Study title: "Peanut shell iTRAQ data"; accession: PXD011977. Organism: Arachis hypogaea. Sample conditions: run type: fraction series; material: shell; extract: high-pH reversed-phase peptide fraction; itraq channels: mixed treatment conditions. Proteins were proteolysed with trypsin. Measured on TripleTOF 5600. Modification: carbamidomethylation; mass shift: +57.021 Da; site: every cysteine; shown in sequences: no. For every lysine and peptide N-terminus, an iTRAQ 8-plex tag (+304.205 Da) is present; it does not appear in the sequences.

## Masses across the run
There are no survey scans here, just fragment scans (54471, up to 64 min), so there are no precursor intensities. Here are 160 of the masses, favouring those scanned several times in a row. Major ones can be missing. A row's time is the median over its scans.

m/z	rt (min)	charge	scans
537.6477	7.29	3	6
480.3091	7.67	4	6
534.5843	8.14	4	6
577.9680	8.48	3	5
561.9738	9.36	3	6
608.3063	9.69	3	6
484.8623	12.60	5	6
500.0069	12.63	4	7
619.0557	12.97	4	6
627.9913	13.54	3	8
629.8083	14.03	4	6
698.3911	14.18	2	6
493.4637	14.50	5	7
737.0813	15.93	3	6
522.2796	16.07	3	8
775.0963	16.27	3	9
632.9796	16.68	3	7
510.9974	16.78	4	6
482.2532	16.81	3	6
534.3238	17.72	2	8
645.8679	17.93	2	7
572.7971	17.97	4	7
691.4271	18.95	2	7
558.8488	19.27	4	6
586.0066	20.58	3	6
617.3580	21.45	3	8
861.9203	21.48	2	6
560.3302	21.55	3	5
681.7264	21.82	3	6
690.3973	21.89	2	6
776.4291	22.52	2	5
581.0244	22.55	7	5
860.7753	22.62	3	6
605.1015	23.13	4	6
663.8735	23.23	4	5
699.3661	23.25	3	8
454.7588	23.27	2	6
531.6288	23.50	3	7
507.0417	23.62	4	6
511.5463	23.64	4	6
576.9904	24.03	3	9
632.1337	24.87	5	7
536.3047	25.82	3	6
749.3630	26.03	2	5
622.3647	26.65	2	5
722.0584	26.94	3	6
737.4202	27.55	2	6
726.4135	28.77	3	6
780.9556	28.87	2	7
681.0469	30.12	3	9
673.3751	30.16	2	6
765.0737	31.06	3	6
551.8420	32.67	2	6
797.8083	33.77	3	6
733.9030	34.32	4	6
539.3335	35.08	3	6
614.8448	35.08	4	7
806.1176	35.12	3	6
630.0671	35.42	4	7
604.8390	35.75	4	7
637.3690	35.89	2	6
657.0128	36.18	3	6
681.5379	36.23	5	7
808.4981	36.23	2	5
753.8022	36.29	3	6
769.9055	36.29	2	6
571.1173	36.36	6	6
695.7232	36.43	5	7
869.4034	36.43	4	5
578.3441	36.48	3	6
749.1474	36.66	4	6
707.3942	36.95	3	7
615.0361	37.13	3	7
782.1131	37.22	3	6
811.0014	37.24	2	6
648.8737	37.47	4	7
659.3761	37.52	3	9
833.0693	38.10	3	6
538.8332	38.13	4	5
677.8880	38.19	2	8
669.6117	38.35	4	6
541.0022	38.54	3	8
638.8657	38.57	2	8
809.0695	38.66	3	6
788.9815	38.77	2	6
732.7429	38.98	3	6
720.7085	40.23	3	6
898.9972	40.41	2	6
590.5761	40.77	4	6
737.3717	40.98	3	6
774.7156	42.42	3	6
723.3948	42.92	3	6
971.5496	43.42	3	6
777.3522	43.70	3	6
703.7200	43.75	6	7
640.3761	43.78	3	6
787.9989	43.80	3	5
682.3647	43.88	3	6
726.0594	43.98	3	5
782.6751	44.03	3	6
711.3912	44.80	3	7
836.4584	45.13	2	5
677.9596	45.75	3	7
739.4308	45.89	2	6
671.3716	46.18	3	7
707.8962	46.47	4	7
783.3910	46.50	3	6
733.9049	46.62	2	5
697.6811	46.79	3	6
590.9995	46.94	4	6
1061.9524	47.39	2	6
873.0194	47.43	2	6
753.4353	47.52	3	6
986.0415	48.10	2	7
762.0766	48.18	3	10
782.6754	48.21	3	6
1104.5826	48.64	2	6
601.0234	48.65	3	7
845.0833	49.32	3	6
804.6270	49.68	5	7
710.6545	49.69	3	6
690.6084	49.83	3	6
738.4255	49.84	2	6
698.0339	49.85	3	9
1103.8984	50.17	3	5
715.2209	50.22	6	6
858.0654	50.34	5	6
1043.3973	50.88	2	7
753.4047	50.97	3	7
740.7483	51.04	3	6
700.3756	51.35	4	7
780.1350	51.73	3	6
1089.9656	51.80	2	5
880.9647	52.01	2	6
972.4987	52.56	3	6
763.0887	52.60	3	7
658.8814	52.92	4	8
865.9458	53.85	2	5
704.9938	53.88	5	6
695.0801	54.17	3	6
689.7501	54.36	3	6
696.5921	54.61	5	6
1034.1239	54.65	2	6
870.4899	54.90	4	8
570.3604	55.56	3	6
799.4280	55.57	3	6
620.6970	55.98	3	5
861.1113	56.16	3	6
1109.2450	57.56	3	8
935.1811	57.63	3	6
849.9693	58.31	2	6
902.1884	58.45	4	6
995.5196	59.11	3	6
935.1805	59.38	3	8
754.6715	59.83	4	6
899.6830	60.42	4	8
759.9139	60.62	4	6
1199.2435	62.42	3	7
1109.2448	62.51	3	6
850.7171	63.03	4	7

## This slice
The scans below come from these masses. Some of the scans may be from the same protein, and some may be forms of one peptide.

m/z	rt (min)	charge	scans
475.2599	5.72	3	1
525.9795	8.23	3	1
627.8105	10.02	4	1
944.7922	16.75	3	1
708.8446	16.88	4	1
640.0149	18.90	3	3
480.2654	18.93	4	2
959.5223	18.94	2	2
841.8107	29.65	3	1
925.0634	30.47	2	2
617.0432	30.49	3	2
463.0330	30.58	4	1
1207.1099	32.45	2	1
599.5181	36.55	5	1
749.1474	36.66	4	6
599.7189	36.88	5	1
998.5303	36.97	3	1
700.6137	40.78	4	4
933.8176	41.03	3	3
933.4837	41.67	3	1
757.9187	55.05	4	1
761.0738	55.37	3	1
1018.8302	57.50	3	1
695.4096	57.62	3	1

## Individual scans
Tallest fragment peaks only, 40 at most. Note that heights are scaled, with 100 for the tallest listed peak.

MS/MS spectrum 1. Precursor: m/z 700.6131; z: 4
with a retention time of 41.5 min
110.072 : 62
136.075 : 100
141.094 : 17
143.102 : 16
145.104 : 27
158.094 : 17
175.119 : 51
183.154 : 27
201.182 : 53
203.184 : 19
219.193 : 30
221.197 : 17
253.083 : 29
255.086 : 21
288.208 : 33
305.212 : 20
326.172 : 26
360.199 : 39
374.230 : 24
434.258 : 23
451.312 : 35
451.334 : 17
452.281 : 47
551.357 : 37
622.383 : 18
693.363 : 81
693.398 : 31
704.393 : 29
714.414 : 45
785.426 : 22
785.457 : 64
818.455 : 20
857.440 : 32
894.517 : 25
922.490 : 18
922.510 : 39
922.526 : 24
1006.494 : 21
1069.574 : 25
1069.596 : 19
Candidate sequences:
- FVYAHFPIN(deam)ASISNNN(deam)SSIEIR (0.20)
- FVYAHFPINASISNNN(deam)SSIEIR at M+1 (0.15)
- FVYAHFPINASISNN(deam)N(deam)SSIEIR (0.10)
- FVYAHFPIN(deam)ASISNNNSSIEIR at M+1 (0.10)
Fragment ions for the first candidate: immonium Y 136.075; b_4 785.457; immonium H 110.072; y_1 175.119; b_1 452.281; b_3 714.414; b_5 922.510; b_2 551.357; y_2 288.208; y_6 704.393; PIN(deam) internal 326.172; a_5 894.517; b_6 1069.574; cleaved tag 305.212; y_1-NH3 158.094

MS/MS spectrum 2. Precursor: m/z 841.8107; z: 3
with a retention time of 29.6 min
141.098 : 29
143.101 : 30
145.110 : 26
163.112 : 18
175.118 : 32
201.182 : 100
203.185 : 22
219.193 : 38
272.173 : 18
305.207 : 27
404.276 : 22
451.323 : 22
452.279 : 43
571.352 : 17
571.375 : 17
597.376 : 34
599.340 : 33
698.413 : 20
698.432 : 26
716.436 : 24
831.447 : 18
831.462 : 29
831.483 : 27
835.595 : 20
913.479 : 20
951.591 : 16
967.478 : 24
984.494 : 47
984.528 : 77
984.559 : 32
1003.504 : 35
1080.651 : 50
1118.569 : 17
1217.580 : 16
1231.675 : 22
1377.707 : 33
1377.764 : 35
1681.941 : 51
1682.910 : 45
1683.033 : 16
Candidate sequences:
- VKDELIVDGN(deam)DIELVSR (0.98)
Fragment ions: b_4 1080.651; y_9 1003.504; b_5++ 597.376; y_1 175.118; y_7 831.462; y_6 716.436; b_1 404.276; y_6-H2O 698.413; b_3 951.591; y_11 1217.580

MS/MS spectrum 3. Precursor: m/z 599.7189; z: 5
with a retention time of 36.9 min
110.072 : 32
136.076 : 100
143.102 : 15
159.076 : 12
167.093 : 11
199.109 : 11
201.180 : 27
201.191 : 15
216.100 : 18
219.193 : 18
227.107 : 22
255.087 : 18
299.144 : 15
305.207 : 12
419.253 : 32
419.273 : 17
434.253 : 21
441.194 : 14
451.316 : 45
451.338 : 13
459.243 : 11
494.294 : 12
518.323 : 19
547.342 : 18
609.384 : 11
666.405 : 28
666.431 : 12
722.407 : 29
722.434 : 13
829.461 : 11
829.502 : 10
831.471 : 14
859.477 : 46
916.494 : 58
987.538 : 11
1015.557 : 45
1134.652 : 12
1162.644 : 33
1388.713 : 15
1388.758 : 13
Candidate sequences:
- NVFGHGVFPEVDATNLYYGGTK at M+1 (0.80)
- NVFGHGVFPEVDATN(deam)LYYGGTK (0.15)
A deamidated peptide is hard to tell from a heavier isotope of the unmodified one.
Fragment ions for the first candidate: immonium Y 136.076; b_6 916.494; b_5 859.477; y_1 451.316; b_7 1015.557; b_8 1162.644; b_1 419.253; immonium H 110.072; b_4 722.407; y_4 666.405; b_2 518.323; b_10 1388.713; a_5 831.471; PEVD internal 441.194; GT internal 159.076; y_3 609.384; y_5 829.461

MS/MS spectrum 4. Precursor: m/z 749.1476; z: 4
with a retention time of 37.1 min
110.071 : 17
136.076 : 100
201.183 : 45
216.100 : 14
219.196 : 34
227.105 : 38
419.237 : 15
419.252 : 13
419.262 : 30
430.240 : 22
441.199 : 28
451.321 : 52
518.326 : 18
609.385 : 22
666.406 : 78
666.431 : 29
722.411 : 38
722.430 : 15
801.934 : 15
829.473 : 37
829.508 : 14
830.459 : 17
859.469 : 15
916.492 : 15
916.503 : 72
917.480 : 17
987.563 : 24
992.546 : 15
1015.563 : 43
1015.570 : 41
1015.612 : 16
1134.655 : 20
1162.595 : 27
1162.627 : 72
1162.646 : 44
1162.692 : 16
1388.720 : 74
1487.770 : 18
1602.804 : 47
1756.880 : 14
Candidate sequences:
- NVFGHGVFPEVDATNLYYGGTK (0.99)
Fragment ions: immonium Y 136.076; y_4 666.406; b_10 1388.720; b_8 1162.627; y_1 451.321; b_12 1602.804; b_7 1015.563; b_4 722.411; y_5 829.473; PEVD internal 441.199; a_7 987.563; y_3 609.385; b_5++ 430.240; b_2 518.326; b_11 1487.770; immonium H 110.071; y_6 992.546; b_6 916.492; b_5 859.469; b_14-H2O 1756.880; b_1 419.252

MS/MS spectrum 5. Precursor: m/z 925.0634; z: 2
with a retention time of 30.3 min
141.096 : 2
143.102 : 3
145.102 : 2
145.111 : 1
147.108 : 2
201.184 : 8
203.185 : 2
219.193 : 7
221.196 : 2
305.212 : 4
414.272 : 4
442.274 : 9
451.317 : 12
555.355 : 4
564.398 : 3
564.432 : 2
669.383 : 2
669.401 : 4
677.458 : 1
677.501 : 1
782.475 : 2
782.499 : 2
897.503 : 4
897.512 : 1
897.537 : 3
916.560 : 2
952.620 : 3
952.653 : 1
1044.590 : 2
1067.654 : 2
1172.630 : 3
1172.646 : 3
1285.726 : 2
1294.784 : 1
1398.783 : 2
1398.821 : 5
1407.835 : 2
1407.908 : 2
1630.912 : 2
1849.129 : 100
Candidate sequences:
- HLNLDFQLIK (0.99)
Fragment ions: precursor 1849.129; y_1 451.317; b_1 442.274; b_9 1398.821; b_2 555.355; cleaved tag 305.212; b_3 669.401; a_1 414.272; y_5 952.620; b_7 1172.630; y_2 564.398; precursor-NH3++ 916.560; b_8 1285.726; y_9 1407.835; b_6 1044.590; y_6 1067.654; b_4 782.475; y_8 1294.784; b_5 897.512

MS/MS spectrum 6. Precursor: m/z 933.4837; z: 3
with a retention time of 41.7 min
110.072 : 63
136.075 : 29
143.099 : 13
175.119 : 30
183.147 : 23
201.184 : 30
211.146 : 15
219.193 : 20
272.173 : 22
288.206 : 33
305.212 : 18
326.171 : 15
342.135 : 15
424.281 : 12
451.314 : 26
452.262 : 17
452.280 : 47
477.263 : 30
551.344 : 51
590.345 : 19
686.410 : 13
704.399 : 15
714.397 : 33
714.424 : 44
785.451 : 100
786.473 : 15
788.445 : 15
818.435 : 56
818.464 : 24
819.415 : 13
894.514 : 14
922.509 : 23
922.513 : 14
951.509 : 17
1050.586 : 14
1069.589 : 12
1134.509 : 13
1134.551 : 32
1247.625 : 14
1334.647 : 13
Candidate sequences:
- FVYAHFPINASISNN(deam)NSSIEIR (0.80)
- FVYAHFPINASISNNN(deam)SSIEIR (0.15)
Too few site-determining ions to place the modification firmly.
Fragment ions for the first candidate: b_4 785.451; immonium H 110.072; y_7 818.435; b_2 551.344; b_1 452.280; b_3 714.424; y_2 288.206; y_10 1134.551; y_1 175.119; immonium Y 136.075; b_5 922.509; cleaved tag 305.212; PI internal 211.146; y_6 704.399; y_11 1247.625; a_5 894.514; a_3 686.410; y_12 1334.647; b_6 1069.589; a_1 424.281

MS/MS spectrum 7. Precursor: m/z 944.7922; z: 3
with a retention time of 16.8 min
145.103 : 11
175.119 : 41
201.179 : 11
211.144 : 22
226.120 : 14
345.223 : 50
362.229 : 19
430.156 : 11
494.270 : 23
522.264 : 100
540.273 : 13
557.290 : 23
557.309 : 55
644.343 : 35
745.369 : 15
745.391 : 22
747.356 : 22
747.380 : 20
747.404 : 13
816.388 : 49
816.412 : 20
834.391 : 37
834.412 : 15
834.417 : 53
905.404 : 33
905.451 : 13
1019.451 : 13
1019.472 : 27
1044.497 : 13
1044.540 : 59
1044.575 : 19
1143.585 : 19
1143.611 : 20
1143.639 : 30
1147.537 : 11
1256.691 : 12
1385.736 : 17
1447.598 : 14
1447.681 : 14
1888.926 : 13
Candidate sequences:
- GCPQSPLVIEGNEQNCTSPDAVR (0.99)
Fragment ions: b_2 522.264; b_7 1044.540; y_5 557.309; y_3 345.223; b_5-H2O 816.388; y_1 175.119; y_6 644.343; y_8 905.404; a_2 494.270; PL internal 211.144; y_7 745.391; b_8 1143.611; b_4 747.380; b_1 362.229; b_10 1385.736; b_5 834.412; y_13 1447.598; PQ internal 226.120; y_9 1019.451; y_5-NH3 540.273; b_9 1256.691; y_10 1147.537; EGNE internal 430.156

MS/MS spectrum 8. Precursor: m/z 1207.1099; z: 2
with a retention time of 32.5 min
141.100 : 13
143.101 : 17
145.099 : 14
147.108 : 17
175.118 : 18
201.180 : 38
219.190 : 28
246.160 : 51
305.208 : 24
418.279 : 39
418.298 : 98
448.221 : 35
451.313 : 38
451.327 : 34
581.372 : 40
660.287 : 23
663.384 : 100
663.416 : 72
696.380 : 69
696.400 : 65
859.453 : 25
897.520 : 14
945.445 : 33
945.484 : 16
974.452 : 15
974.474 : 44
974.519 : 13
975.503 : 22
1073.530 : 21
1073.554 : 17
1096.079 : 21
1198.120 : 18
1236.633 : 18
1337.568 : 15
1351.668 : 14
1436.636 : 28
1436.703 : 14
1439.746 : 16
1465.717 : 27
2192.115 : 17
Candidate sequences:
- IYDYDVYNDLGDPDK (0.99)
Fragment ions: b_1 418.298; b_3 696.380; b_5 974.474; y_1 451.313; b_4 859.453; precursor-H2O++ 1198.120; b_7 1236.633; b_6 1073.554; y_10 1439.746

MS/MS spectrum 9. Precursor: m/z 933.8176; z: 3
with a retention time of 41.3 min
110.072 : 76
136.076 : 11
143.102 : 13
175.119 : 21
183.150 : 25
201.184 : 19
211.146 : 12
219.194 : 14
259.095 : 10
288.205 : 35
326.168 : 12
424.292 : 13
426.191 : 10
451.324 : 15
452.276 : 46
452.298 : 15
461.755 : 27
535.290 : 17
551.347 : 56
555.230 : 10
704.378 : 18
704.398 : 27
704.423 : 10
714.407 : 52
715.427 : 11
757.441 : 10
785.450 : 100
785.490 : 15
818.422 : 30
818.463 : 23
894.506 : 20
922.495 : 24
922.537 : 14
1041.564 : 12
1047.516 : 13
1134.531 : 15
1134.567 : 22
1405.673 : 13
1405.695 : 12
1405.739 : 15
Candidate sequences:
- FVYAHFPIN(deam)ASISNN(deam)NSSIEIR (0.55)
- FVYAHFPIN(deam)ASISNNN(deam)SSIEIR (0.20)
- FVYAHFPINASISN(deam)NNSSIEIR at M+1 (0.15)
- FVYAHFPIN(deam)ASISN(deam)NNSSIEIR (0.10)
Fragment ions for the first candidate: b_4 785.450; immonium H 110.072; b_2 551.347; b_3 714.407; b_1 452.276; y_2 288.205; y_7 818.422; b_5++ 461.755; y_6 704.398; b_5 922.495; y_1 175.119; a_5 894.506; b_6++ 535.290; y_10 1134.531; a_1 424.292; y_9 1047.516; PIN(deam) internal 326.168; y_13 1405.695; immonium Y 136.076

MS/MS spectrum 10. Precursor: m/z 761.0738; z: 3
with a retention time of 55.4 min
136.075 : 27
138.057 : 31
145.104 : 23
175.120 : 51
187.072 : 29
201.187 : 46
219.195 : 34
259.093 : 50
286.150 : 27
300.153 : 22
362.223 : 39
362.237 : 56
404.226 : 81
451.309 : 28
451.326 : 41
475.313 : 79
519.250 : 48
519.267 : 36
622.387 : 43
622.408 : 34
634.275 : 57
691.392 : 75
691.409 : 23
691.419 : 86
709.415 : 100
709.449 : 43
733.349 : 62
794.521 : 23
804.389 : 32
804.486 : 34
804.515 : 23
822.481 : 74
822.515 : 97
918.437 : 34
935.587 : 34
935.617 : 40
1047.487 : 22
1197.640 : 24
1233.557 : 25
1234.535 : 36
Candidate sequences:
- GLFSLILGEENAVDDTQR (0.99)
Fragment ions: b_4 709.415; b_5 822.515; y_3 404.226; b_2 475.313; y_6 733.349; y_5 634.275; b_1 362.237; y_1 175.120; EE internal 259.093; y_4 519.250; b_3 622.387; b_6 935.587; b_5-H2O 804.486; y_8 918.437; y_7 804.389; GE internal 187.072; y_2-NH3 286.150; y_11 1233.557; b_4-H2O 691.409; y_9 1047.487

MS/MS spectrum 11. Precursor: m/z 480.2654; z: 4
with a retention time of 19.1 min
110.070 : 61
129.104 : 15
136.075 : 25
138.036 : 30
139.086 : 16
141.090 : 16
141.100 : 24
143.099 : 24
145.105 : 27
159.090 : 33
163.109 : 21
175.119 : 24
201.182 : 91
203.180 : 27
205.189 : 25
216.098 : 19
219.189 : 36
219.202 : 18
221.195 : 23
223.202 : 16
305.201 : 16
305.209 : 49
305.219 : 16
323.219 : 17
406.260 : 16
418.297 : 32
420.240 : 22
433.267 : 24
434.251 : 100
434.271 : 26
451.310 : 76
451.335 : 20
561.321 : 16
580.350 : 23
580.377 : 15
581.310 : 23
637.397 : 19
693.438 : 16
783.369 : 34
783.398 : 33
Candidate sequences:
- EFSDVQSQIEK (0.99)
Fragment ions: b_1 434.251; y_1 451.310; cleaved tag 305.209; b_4 783.369; y_2 580.350; b_2 581.310; y_3 693.438

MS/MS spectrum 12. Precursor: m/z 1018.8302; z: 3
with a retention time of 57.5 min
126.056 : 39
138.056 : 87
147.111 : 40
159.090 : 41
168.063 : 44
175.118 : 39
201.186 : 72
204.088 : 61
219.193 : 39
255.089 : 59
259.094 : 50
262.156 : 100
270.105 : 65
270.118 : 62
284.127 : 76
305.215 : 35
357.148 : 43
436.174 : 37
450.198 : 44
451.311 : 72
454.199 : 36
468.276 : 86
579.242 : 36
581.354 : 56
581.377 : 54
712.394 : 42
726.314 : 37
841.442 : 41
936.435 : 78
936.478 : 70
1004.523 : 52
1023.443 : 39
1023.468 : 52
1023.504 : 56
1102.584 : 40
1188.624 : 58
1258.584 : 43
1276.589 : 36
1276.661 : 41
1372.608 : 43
Candidate sequences:
- YLMEFNSSPGDLMELSPLFSDDSR (0.90)
Fragment ions: y_2 262.156; b_1 468.276; y_8 936.435; b_2 581.354; y_9 1023.468; b_8-H2O 1258.584; b_3 712.394; b_4 841.442; y_1 175.118; y_6 726.314; y_5 579.242

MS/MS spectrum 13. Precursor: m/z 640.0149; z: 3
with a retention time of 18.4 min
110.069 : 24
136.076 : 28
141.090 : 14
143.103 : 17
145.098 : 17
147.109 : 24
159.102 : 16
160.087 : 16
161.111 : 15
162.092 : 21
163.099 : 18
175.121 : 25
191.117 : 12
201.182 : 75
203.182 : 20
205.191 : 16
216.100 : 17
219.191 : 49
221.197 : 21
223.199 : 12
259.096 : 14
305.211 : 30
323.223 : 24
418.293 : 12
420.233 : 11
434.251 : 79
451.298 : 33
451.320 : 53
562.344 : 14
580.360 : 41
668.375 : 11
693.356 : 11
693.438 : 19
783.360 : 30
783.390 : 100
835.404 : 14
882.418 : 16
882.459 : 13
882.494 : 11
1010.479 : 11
Same neutral mass as scan 11, at another charge. Recurring here: that scan's b_1, y_1, y_2 and y_3.
Candidate sequences:
- EFSDVQSQIEK (0.99)
Fragment ions: b_4 783.390; b_1 434.251; y_1 451.320; y_2 580.360; cleaved tag 305.211; y_3 693.438; y_2-H2O 562.344; b_5 882.459

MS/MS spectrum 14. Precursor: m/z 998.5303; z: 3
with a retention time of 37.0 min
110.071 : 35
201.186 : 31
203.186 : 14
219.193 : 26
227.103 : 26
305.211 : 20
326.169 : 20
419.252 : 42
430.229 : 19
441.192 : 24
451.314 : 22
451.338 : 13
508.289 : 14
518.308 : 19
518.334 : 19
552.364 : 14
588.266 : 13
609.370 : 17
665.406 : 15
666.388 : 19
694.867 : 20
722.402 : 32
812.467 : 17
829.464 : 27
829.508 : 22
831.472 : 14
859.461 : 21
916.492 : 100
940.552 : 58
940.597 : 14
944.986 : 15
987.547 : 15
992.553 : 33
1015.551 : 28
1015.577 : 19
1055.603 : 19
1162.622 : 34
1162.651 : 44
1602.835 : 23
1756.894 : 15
The same neutral mass as scan 4, at another charge and at about the same time. Shared peaks include scan 4's b_5, b_6, b_7, b_8, b_12, y_1, y_5 and y_6.
Candidate sequences:
- NVFGHGVFPEVDATNLYYGGTK (0.99)
Fragment ions: b_6 916.492; b_1 419.252; immonium H 110.071; b_8 1162.622; y_6 992.553; b_4 722.402; b_7 1015.551; y_5 829.464; PE internal 227.103; b_12 1602.835; y_1 451.314; b_5 859.461; PEV internal 326.169; b_10++ 694.867; cleaved tag 305.211; b_2 518.334; b_14-H2O 1756.894; b_15++ 944.986; b_7++ 508.289; y_2 552.364; a_5 831.472

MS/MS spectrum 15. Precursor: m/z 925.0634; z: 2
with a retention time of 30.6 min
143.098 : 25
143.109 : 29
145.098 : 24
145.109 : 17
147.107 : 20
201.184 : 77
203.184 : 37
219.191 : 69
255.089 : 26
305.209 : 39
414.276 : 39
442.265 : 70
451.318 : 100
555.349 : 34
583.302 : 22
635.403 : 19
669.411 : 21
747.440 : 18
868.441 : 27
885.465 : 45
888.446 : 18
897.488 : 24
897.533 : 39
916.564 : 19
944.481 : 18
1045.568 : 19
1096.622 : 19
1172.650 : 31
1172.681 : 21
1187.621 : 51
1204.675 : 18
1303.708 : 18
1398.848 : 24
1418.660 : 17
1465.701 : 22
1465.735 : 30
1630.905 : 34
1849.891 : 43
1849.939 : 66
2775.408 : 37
Same precursor as scan 5 and at about the same time. Recurring here: scan 5's b_1, b_2, b_3, b_7 and y_1.
Candidate sequences:
- HLNLDFQLIK (0.99)
Fragment ions: y_1 451.318; b_1 442.265; a_1 414.276; b_2 555.349; b_7 1172.650; b_3 669.411; precursor-NH3++ 916.564

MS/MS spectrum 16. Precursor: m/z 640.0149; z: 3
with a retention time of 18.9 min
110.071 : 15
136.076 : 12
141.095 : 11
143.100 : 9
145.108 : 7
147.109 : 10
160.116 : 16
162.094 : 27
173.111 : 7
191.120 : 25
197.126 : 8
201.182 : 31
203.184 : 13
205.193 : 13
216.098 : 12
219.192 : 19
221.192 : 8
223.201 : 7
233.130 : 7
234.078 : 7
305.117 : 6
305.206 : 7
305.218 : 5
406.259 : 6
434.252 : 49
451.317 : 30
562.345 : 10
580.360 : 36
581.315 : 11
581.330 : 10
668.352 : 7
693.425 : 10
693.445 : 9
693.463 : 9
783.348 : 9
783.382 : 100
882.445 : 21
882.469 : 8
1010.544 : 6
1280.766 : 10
The same precursor as scan 13 and at about the same time. Recurring here: that scan's b_1, b_4, b_5, y_1, y_2 and y_3.
Candidate sequences:
- EFSDVQSQIEK (0.99)
Fragment ions: b_4 783.382; b_1 434.252; y_2 580.360; y_1 451.317; b_5 882.445; QS internal 216.098; b_2 581.330; y_2-H2O 562.345; y_3 693.445; b_3 668.352; a_1 406.259

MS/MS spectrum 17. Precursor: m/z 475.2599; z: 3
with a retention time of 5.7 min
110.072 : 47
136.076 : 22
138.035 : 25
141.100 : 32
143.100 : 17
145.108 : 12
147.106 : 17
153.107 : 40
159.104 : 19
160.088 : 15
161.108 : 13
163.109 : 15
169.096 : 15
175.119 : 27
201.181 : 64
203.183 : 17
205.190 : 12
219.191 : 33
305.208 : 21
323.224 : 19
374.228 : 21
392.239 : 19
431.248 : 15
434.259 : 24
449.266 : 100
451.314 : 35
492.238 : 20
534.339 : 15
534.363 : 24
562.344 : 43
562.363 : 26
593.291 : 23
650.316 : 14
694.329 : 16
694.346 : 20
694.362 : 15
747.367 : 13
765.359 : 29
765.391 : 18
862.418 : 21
Candidate sequences:
- SGLPATTSTER (0.99)
Fragment ions: b_2 449.266; b_3 562.344; y_7 765.359; y_1 175.119; a_3 534.363; y_5 593.291; y_8 862.418; cleaved tag 305.208; y_4 492.238; b_1 392.239; y_6 694.329; b_2-H2O 431.248; y_7-H2O 747.367

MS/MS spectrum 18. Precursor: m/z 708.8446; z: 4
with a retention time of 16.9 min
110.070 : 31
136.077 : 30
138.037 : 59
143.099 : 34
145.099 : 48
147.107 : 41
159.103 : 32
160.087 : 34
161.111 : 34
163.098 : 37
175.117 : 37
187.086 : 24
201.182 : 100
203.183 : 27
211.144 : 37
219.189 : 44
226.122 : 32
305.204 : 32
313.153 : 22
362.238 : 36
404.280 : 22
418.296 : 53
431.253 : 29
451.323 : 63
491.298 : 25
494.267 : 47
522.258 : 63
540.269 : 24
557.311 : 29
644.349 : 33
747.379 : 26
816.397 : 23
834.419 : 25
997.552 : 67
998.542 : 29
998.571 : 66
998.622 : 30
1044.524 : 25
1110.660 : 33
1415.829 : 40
The same neutral mass as scan 7, at another charge and at about the same time. Recurring here: that scan's b_1, b_2, b_4, b_5, b_7, y_1 and y_5.
Candidate sequences:
- GCPQSPLVIEGNEQNCTSPDAVR (0.90)
Fragment ions: b_2 522.258; a_2 494.267; y_1 175.117; b_1 362.238; y_5 557.311; b_4 747.379; b_7 1044.524; b_5 834.419; y_5-NH3 540.269; b_5-H2O 816.397; PQS internal 313.153

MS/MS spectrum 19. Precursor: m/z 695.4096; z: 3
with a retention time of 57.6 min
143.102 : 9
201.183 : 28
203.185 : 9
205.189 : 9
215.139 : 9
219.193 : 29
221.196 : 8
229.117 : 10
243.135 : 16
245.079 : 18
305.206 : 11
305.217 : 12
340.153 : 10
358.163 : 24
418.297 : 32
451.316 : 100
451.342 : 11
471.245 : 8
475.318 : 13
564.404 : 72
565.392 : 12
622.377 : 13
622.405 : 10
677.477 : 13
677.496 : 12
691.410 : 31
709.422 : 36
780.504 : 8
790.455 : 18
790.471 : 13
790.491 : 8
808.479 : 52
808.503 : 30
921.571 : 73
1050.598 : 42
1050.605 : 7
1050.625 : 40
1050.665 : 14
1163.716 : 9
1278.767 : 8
Candidate sequences:
- LGFSVLELDELLK (0.90)
Fragment ions: y_1 451.316; b_6 921.571; y_2 564.404; b_5 808.479; b_4 709.422; b_1 418.297; b_4-H2O 691.410; ELD internal 358.163; DE internal 245.079; LE internal 243.135; b_3 622.377; b_2 475.318; y_3 677.477; b_5-H2O 790.471; ELD-H2O internal 340.153; LD internal 229.117; b_8 1163.716; LE-CO internal 215.139; LELD internal 471.245; b_7 1050.605

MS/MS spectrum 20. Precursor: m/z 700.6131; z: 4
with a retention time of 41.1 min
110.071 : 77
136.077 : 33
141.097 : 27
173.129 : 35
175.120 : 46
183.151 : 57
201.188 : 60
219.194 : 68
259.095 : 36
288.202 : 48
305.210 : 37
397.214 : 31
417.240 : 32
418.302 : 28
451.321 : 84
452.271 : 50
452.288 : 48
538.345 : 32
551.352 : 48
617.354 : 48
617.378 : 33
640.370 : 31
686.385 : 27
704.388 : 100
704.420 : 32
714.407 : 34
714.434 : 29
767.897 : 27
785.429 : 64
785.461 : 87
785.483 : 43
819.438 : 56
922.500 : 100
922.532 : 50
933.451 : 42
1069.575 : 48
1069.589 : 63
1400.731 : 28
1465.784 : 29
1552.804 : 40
Candidate sequences:
- FVYAHFPIN(deam)ASISNNN(deam)SSIEIR (0.35)
- FVYAHFPINASISN(deam)NN(deam)SSIEIR (0.30)
- FVYAHFPIN(deam)ASISNN(deam)NSSIEIR (0.10)
- FVYAHFPINASISN(deam)N(deam)NSSIEIR (0.05)
Too few site-determining ions to place the modification firmly.
Fragment ions for the first candidate: b_5 922.500; y_6 704.388; b_4 785.461; immonium H 110.071; y_2 288.202; b_1 452.288; y_5 617.354; b_6 1069.575; b_2 551.352; y_1 175.120; y_8 933.451; b_11 1552.804; cleaved tag 305.210; b_3 714.407; immonium Y 136.077; y_3 417.240; b_8++ 640.370; b_10 1465.784; y_6-H2O 686.385; b_11-H2O++ 767.897

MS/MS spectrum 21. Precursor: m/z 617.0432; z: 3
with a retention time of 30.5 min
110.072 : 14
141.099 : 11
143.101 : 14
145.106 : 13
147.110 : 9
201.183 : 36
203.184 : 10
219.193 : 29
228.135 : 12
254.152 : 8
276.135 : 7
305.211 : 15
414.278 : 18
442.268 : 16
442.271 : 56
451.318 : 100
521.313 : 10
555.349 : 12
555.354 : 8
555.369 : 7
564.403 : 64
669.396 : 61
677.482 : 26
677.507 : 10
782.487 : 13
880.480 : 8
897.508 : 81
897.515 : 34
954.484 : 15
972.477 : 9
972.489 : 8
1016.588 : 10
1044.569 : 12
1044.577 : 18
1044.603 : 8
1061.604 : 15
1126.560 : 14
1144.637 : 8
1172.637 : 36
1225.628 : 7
The same neutral mass as scan 5, in a different charge state and at about the same time. Recurring here: scan 5's b_2, b_3, b_4, b_5, b_6, b_7, y_1 and y_2.
Candidate sequences:
- HLNLDFQLIK (0.99)
Fragment ions: y_1 451.318; b_5 897.508; y_2 564.403; b_3 669.396; b_1 442.271; b_7 1172.637; y_3 677.482; b_6 1044.577; a_1 414.278; cleaved tag 305.211; immonium H 110.072; b_4 782.487; LN internal 228.135; a_6 1016.588; b_5-NH3 880.480; b_2 555.354; a_7 1144.637; FQ internal 276.135

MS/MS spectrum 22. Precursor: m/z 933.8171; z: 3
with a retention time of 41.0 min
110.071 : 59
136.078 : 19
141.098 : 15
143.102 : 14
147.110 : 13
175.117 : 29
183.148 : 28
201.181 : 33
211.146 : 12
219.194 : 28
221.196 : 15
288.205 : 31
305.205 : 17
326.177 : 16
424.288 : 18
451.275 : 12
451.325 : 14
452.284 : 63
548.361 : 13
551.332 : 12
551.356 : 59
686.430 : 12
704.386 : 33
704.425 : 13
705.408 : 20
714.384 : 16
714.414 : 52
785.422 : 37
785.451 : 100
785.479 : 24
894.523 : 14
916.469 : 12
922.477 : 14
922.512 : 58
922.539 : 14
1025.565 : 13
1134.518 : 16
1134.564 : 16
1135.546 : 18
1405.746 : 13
Candidate sequences:
- FVYAHFPINASISNNN(deam)SSIEIR at M+1 (0.30)
- FVYAHFPIN(deam)ASISNNNSSIEIR at M+1 (0.15)
- FVYAHFPIN(deam)ASISNNN(deam)SSIEIR (0.15)
- FVYAHFPINASISNN(deam)N(deam)SSIEIR (0.10)
Fragment ions for the first candidate: b_4 785.451; b_1 452.284; immonium H 110.071; b_2 551.356; b_5 922.512; b_3 714.414; y_6 704.386; y_2 288.205; y_1 175.117; PI-CO internal 183.148; immonium Y 136.078; a_1 424.288; y_10 1134.518; a_3 686.430; PI internal 211.146

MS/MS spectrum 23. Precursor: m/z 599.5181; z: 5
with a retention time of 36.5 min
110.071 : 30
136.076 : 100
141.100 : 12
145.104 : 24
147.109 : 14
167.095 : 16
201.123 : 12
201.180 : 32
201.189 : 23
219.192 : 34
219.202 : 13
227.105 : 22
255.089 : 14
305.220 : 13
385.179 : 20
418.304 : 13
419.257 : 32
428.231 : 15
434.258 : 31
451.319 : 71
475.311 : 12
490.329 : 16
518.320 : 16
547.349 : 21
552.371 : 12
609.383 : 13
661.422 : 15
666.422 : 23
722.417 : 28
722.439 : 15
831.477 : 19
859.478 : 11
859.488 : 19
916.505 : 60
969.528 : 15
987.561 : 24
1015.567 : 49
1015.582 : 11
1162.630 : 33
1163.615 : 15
The same neutral mass as scan 4, in a different charge state. Recurring here: that scan's b_2, b_4, b_5, b_6, b_7, b_8, y_1 and y_3.
Candidate sequences:
- NVFGHGVFPEVDATNLYYGGTK (0.90)
Fragment ions: immonium Y 136.076; y_1 451.319; b_6 916.505; b_7 1015.567; b_8 1162.630; b_1 419.257; immonium H 110.071; b_4 722.417; PE internal 227.105; a_5 831.477; a_2 490.329; b_2 518.320; y_3 609.383; y_2 552.371; b_5 859.478

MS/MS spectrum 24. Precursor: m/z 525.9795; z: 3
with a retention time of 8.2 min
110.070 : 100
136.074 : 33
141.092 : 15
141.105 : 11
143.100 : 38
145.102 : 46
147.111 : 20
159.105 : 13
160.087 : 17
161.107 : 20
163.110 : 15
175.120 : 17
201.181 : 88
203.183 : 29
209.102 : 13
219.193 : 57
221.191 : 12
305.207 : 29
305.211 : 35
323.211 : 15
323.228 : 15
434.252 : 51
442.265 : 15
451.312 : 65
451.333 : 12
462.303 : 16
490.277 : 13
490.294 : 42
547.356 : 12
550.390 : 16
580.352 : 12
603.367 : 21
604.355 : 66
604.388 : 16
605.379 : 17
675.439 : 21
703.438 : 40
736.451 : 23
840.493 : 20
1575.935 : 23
Candidate sequences:
- EIGVHADVK (0.99)
Fragment ions: immonium H 110.070; b_3 604.355; y_1 451.312; b_1 434.252; b_4 703.438; cleaved tag 305.211; precursor 1575.935; y_4 736.451; a_4 675.439; b_5 840.493; y_2 550.390

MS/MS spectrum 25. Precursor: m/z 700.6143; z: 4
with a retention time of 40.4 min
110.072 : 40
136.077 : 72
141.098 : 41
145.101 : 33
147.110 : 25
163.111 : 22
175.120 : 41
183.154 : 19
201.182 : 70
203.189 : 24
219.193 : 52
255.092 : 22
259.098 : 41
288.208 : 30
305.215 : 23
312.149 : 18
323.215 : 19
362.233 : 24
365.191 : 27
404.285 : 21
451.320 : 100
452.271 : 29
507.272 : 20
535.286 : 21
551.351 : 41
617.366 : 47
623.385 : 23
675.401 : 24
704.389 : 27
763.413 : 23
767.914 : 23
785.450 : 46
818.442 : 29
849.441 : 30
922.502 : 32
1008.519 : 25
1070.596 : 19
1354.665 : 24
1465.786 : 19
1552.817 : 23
Candidate sequences:
- FVYAHFPIN(deam)ASISNNNSSIEIR at M+1 (0.35)
- FVYAHFPIN(deam)ASISNN(deam)NSSIEIR (0.35)
- FVYAHFPIN(deam)ASISN(deam)NNSSIEIR (0.10)
Fragment ions for the first candidate: immonium Y 136.077; y_5 617.366; b_4 785.450; y_1 175.120; b_2 551.351; immonium H 110.072; b_5 922.502; y_2 288.208; y_7 818.442; y_6 704.389; b_11 1552.817; cleaved tag 305.215; b_11-H2O++ 767.914; b_6++ 535.286; b_10 1465.786

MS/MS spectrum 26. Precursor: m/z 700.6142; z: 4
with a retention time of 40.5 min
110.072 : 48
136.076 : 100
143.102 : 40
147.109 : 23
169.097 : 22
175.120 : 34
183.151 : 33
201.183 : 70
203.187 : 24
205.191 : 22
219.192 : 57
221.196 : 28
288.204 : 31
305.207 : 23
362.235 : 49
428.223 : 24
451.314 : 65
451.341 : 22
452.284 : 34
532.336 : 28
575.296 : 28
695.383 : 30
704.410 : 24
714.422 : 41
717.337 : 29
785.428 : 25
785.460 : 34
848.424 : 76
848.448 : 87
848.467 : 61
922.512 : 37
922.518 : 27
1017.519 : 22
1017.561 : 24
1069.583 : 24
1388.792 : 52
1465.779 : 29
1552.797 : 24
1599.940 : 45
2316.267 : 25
Candidate sequences:
- FVYAHFPIN(deam)ASISNNNSSIEIR at M+1 (0.25)
- FVYAHFPIN(deam)ASISNNN(deam)SSIEIR (0.25)
- FVYAHFPIN(deam)ASISNN(deam)NSSIEIR (0.10)
- FVYAHFPIN(deam)ASISN(deam)NNSSIEIR (0.10)
Fragment ions for the first candidate: immonium Y 136.076; immonium H 110.072; b_3 714.422; b_5 922.512; y_1 175.120; b_1 452.284; b_4 785.460; y_2 288.204; b_10 1465.779; b_11 1552.797; b_6 1069.583

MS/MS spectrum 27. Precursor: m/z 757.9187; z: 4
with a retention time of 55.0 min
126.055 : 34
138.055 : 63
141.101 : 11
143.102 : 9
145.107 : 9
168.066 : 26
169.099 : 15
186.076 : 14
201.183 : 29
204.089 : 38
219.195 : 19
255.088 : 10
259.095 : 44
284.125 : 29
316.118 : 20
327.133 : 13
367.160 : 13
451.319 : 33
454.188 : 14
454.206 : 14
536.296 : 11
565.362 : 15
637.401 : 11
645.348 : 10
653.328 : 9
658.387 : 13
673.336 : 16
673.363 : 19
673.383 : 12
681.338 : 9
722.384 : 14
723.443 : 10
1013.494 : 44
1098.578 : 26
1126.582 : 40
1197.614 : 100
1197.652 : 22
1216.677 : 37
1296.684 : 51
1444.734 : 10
Candidate sequences:
- RPSVELTEVVFQQLQEFENK (0.90)
Fragment ions: b_8 1216.677; y_1 451.319; y_6 1098.578; y_2 565.362; b_9++ 658.387

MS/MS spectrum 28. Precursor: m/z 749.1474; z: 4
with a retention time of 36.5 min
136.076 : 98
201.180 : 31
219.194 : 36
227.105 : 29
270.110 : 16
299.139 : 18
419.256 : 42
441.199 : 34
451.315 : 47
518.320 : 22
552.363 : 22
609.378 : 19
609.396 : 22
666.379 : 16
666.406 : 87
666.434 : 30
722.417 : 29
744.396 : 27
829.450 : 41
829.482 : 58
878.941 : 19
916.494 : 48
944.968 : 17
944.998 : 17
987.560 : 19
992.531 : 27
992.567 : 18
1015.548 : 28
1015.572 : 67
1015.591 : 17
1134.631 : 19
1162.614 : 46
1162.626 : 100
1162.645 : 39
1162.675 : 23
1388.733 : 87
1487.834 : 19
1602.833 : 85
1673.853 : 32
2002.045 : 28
Same precursor as scan 4. The peaks in common include that scan's b_8, b_10, b_12, y_1, y_3, y_4, y_5 and y_6.
Candidate sequences:
- NVFGHGVFPEVDATNLYYGGTK (0.99)
Fragment ions: b_8 1162.626; immonium Y 136.076; b_10 1388.733; y_4 666.406; b_12 1602.833; b_7 1015.572; y_5 829.482; b_6 916.494; y_1 451.315; b_1 419.256; PEVD internal 441.199; b_13 1673.853; b_4 722.417; b_16 2002.045; b_11++ 744.396; y_6 992.531; y_3 609.396; y_2 552.363; b_2 518.320; a_7 987.560; a_8 1134.631; b_14-H2O++ 878.941; b_15++ 944.968

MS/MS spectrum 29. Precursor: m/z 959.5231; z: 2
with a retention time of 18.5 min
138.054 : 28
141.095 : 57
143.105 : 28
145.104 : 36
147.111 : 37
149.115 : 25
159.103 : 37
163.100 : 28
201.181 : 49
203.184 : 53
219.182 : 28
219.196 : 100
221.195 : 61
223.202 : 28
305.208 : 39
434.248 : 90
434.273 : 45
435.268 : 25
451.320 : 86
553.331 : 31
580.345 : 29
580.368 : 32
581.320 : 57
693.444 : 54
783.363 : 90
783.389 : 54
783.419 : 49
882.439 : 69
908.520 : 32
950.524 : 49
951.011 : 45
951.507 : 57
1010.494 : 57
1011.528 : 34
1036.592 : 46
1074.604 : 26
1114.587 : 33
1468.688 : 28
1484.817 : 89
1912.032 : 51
Same neutral mass as scan 11, at another charge. Recurring here: that scan's b_1, b_2, y_1 and y_3.
Candidate sequences:
- EFSDVQSQIEK (0.99)
Fragment ions: b_1 434.248; y_10 1484.817; y_1 451.320; b_5 882.439; precursor-NH3++ M+1 951.507; b_6 1010.494; b_2 581.320; y_3 693.444; b_4 783.389; precursor-H2O++ 950.524; y_6 1036.592; precursor-NH3++ 951.011; y_2 580.368; y_5 908.520; a_2 553.331

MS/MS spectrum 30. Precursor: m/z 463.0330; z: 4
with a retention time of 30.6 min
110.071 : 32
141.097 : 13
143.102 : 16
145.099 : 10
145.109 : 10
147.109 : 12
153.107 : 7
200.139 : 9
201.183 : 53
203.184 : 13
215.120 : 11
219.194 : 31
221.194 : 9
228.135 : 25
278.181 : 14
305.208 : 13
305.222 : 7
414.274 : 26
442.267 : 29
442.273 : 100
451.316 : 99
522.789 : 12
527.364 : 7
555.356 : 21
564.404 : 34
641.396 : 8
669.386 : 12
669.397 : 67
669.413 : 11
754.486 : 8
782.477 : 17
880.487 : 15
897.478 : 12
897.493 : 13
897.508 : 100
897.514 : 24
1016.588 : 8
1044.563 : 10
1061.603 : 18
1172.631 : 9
Same neutral mass as scan 21, at another charge and at about the same time. The peaks in common include that scan's b_2, b_3, b_4, b_5, b_6, b_7, y_1 and y_2.
Candidate sequences:
- HLNLDFQLIK (0.99)
Fragment ions: b_1 442.273; b_5 897.508; y_1 451.316; b_3 669.397; y_2 564.404; immonium H 110.071; a_1 414.274; LN internal 228.135; b_2 555.356; b_4 782.477; b_5-NH3 880.487; b_2++ 278.181; b_6++ 522.789; b_6 1044.563; LN-CO internal 200.139; b_7 1172.631; a_3 641.396; a_6 1016.588; a_4 754.486; a_2 527.364

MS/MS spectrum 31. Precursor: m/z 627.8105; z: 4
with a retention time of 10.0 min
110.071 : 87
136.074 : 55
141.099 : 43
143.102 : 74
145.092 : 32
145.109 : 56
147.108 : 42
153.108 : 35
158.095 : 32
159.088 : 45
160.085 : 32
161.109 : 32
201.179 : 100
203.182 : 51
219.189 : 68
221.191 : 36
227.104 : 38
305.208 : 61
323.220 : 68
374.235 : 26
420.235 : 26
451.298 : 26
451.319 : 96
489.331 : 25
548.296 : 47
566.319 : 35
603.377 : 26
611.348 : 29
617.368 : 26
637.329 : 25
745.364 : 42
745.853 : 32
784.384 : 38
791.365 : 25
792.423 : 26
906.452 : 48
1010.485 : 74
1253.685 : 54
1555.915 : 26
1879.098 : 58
Candidate sequences:
- SSSPENIVGDAHPEHQMVNR (0.90)
Fragment ions: immonium H 110.071; y_8 1010.485; b_6 906.452; b_3-H2O 548.296; y_13++ 745.364; y_6 784.384; b_3 566.319; y_1-NH3 158.095; b_5 792.423

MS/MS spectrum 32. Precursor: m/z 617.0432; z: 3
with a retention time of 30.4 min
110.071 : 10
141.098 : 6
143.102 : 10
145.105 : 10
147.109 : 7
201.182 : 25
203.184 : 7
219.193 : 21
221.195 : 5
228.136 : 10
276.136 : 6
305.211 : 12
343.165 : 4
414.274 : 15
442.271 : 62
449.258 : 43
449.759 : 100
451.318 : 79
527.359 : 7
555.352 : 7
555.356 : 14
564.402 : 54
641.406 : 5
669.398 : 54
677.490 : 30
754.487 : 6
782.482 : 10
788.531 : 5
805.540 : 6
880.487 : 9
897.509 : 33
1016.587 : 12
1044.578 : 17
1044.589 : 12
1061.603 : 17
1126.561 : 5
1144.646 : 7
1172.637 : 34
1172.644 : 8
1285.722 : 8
The same precursor as scan 21 and at about the same time. Shared peaks include scan 21's b_3, b_4, b_5, b_6, b_7, y_1, y_2 and y_3.
Candidate sequences:
- HLNLDFQLIK (0.99)
Fragment ions: y_1 451.318; b_1 442.271; y_2 564.402; b_3 669.398; b_5++ 449.258; b_7 1172.637; b_5 897.509; y_3 677.490; b_6 1044.578; a_1 414.274; b_2 555.356; a_6 1016.587; cleaved tag 305.211; b_4 782.482; LN internal 228.136; immonium H 110.071; b_5-NH3 880.487; b_8 1285.722; a_7 1144.646; a_2 527.359; FQ internal 276.136; a_4 754.487; y_4 805.540; a_3 641.406

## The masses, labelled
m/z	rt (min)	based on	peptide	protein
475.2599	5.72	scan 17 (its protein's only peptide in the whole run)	SGLPATTSTER	PIP (rests on one peptide)
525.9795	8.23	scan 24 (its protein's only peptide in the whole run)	EIGVHADVK	PFK (rests on one peptide)
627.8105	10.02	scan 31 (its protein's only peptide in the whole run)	SSSPENIVGDAHPEHQMVNR	UDENN domain-containing protein (A0A445EPJ9) (rests on one peptide)
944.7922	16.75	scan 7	GCPQSPLVIEGNEQNCTSPDAVR	Serine protease (A0A444XVD8)
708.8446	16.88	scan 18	GCPQSPLVIEGNEQNCTSPDAVR	Serine protease (A0A444XVD8)
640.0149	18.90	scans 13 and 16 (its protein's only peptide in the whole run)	EFSDVQSQIEK	65-kDa microtubule-associated protein (A0A445EWU8) (rests on one peptide)
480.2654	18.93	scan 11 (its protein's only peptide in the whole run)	EFSDVQSQIEK	65-kDa microtubule-associated protein (A0A445EWU8) (rests on one peptide)
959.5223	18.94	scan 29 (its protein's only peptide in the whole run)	EFSDVQSQIEK	65-kDa microtubule-associated protein (A0A445EWU8) (rests on one peptide)
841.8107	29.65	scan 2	VKDELIVDGN(deam)DIELVSR	Large ribosomal subunit protein uL6 alpha-beta domain-containing protein (A0A444YAE6)
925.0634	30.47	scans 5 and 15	HLNLDFQLIK	Large ribosomal subunit protein uL6 alpha-beta domain-containing protein (A0A444YAE6)
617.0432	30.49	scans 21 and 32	HLNLDFQLIK	Large ribosomal subunit protein uL6 alpha-beta domain-containing protein (A0A444YAE6)
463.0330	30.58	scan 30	HLNLDFQLIK	Large ribosomal subunit protein uL6 alpha-beta domain-containing protein (A0A444YAE6)
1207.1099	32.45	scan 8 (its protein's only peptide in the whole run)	IYDYDVYNDLGDPDK	Lipoxygenase (A0A445BNU6) (rests on one peptide)
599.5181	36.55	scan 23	NVFGHGVFPEVDATNLYYGGTK	Serine protease (A0A444XVD8)
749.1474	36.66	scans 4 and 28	NVFGHGVFPEVDATNLYYGGTK	Serine protease (A0A444XVD8)
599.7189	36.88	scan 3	NVFGHGVFPEVDATNLYYGGTK at M+1 (uncertain)	Serine protease (A0A444XVD8)
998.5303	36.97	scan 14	NVFGHGVFPEVDATNLYYGGTK	Serine protease (A0A444XVD8)
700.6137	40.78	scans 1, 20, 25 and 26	FVYAHFPIN(deam)ASISNNNSSIEIR at M+1 (only a guess)	a variant or close relative of Large ribosomal subunit protein uL6 alpha-beta domain-containing protein (A0A444YAE6), if the peptide is right
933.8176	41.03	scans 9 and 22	FVYAHFPIN(deam)ASISNN(deam)NSSIEIR (modification uncertain)	a variant or close relative of Large ribosomal subunit protein uL6 alpha-beta domain-containing protein (A0A444YAE6)
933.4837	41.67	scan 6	FVYAHFPINASISNN(deam)NSSIEIR (site uncertain)	a variant or close relative of Large ribosomal subunit protein uL6 alpha-beta domain-containing protein (A0A444YAE6)
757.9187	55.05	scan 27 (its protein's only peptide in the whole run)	RPSVELTEVVFQQLQEFENK	Protein-tyrosine-phosphatase IBR5 (A0A445C4R5) (rests on one peptide)
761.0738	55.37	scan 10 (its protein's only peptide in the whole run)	GLFSLILGEENAVDDTQR	ER membrane protein complex subunit 3 (A0A445C8C9) (rests on one peptide)
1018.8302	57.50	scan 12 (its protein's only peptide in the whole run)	YLMEFNSSPGDLMELSPLFSDDSR	tRNA-5-taurinomethyluridine 2-sulfurtransferase (A0A445EHG4) (rests on one peptide)
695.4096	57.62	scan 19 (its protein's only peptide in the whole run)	LGFSVLELDELLK	a variant or close relative of Uncharacterized protein (A0A444YVR5) (rests on one peptide)

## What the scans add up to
- Scans 2, 5, 6, 9, 15, 20, 21, 30 and 32: 3 peptides of Large ribosomal subunit protein uL6 alpha-beta domain-containing protein (Ahy_A07g032993, A0A444YAE6) or of its close relatives. Scans 1, 22, 25 and 26 may belong here too.
- Scans 3, 4, 7, 14, 18, 23 and 28: 2 peptides of Serine protease (Ahy_B09g099666, A0A444XVD8). These scans cover residues 415-436 and 484-506 of its 531 residues.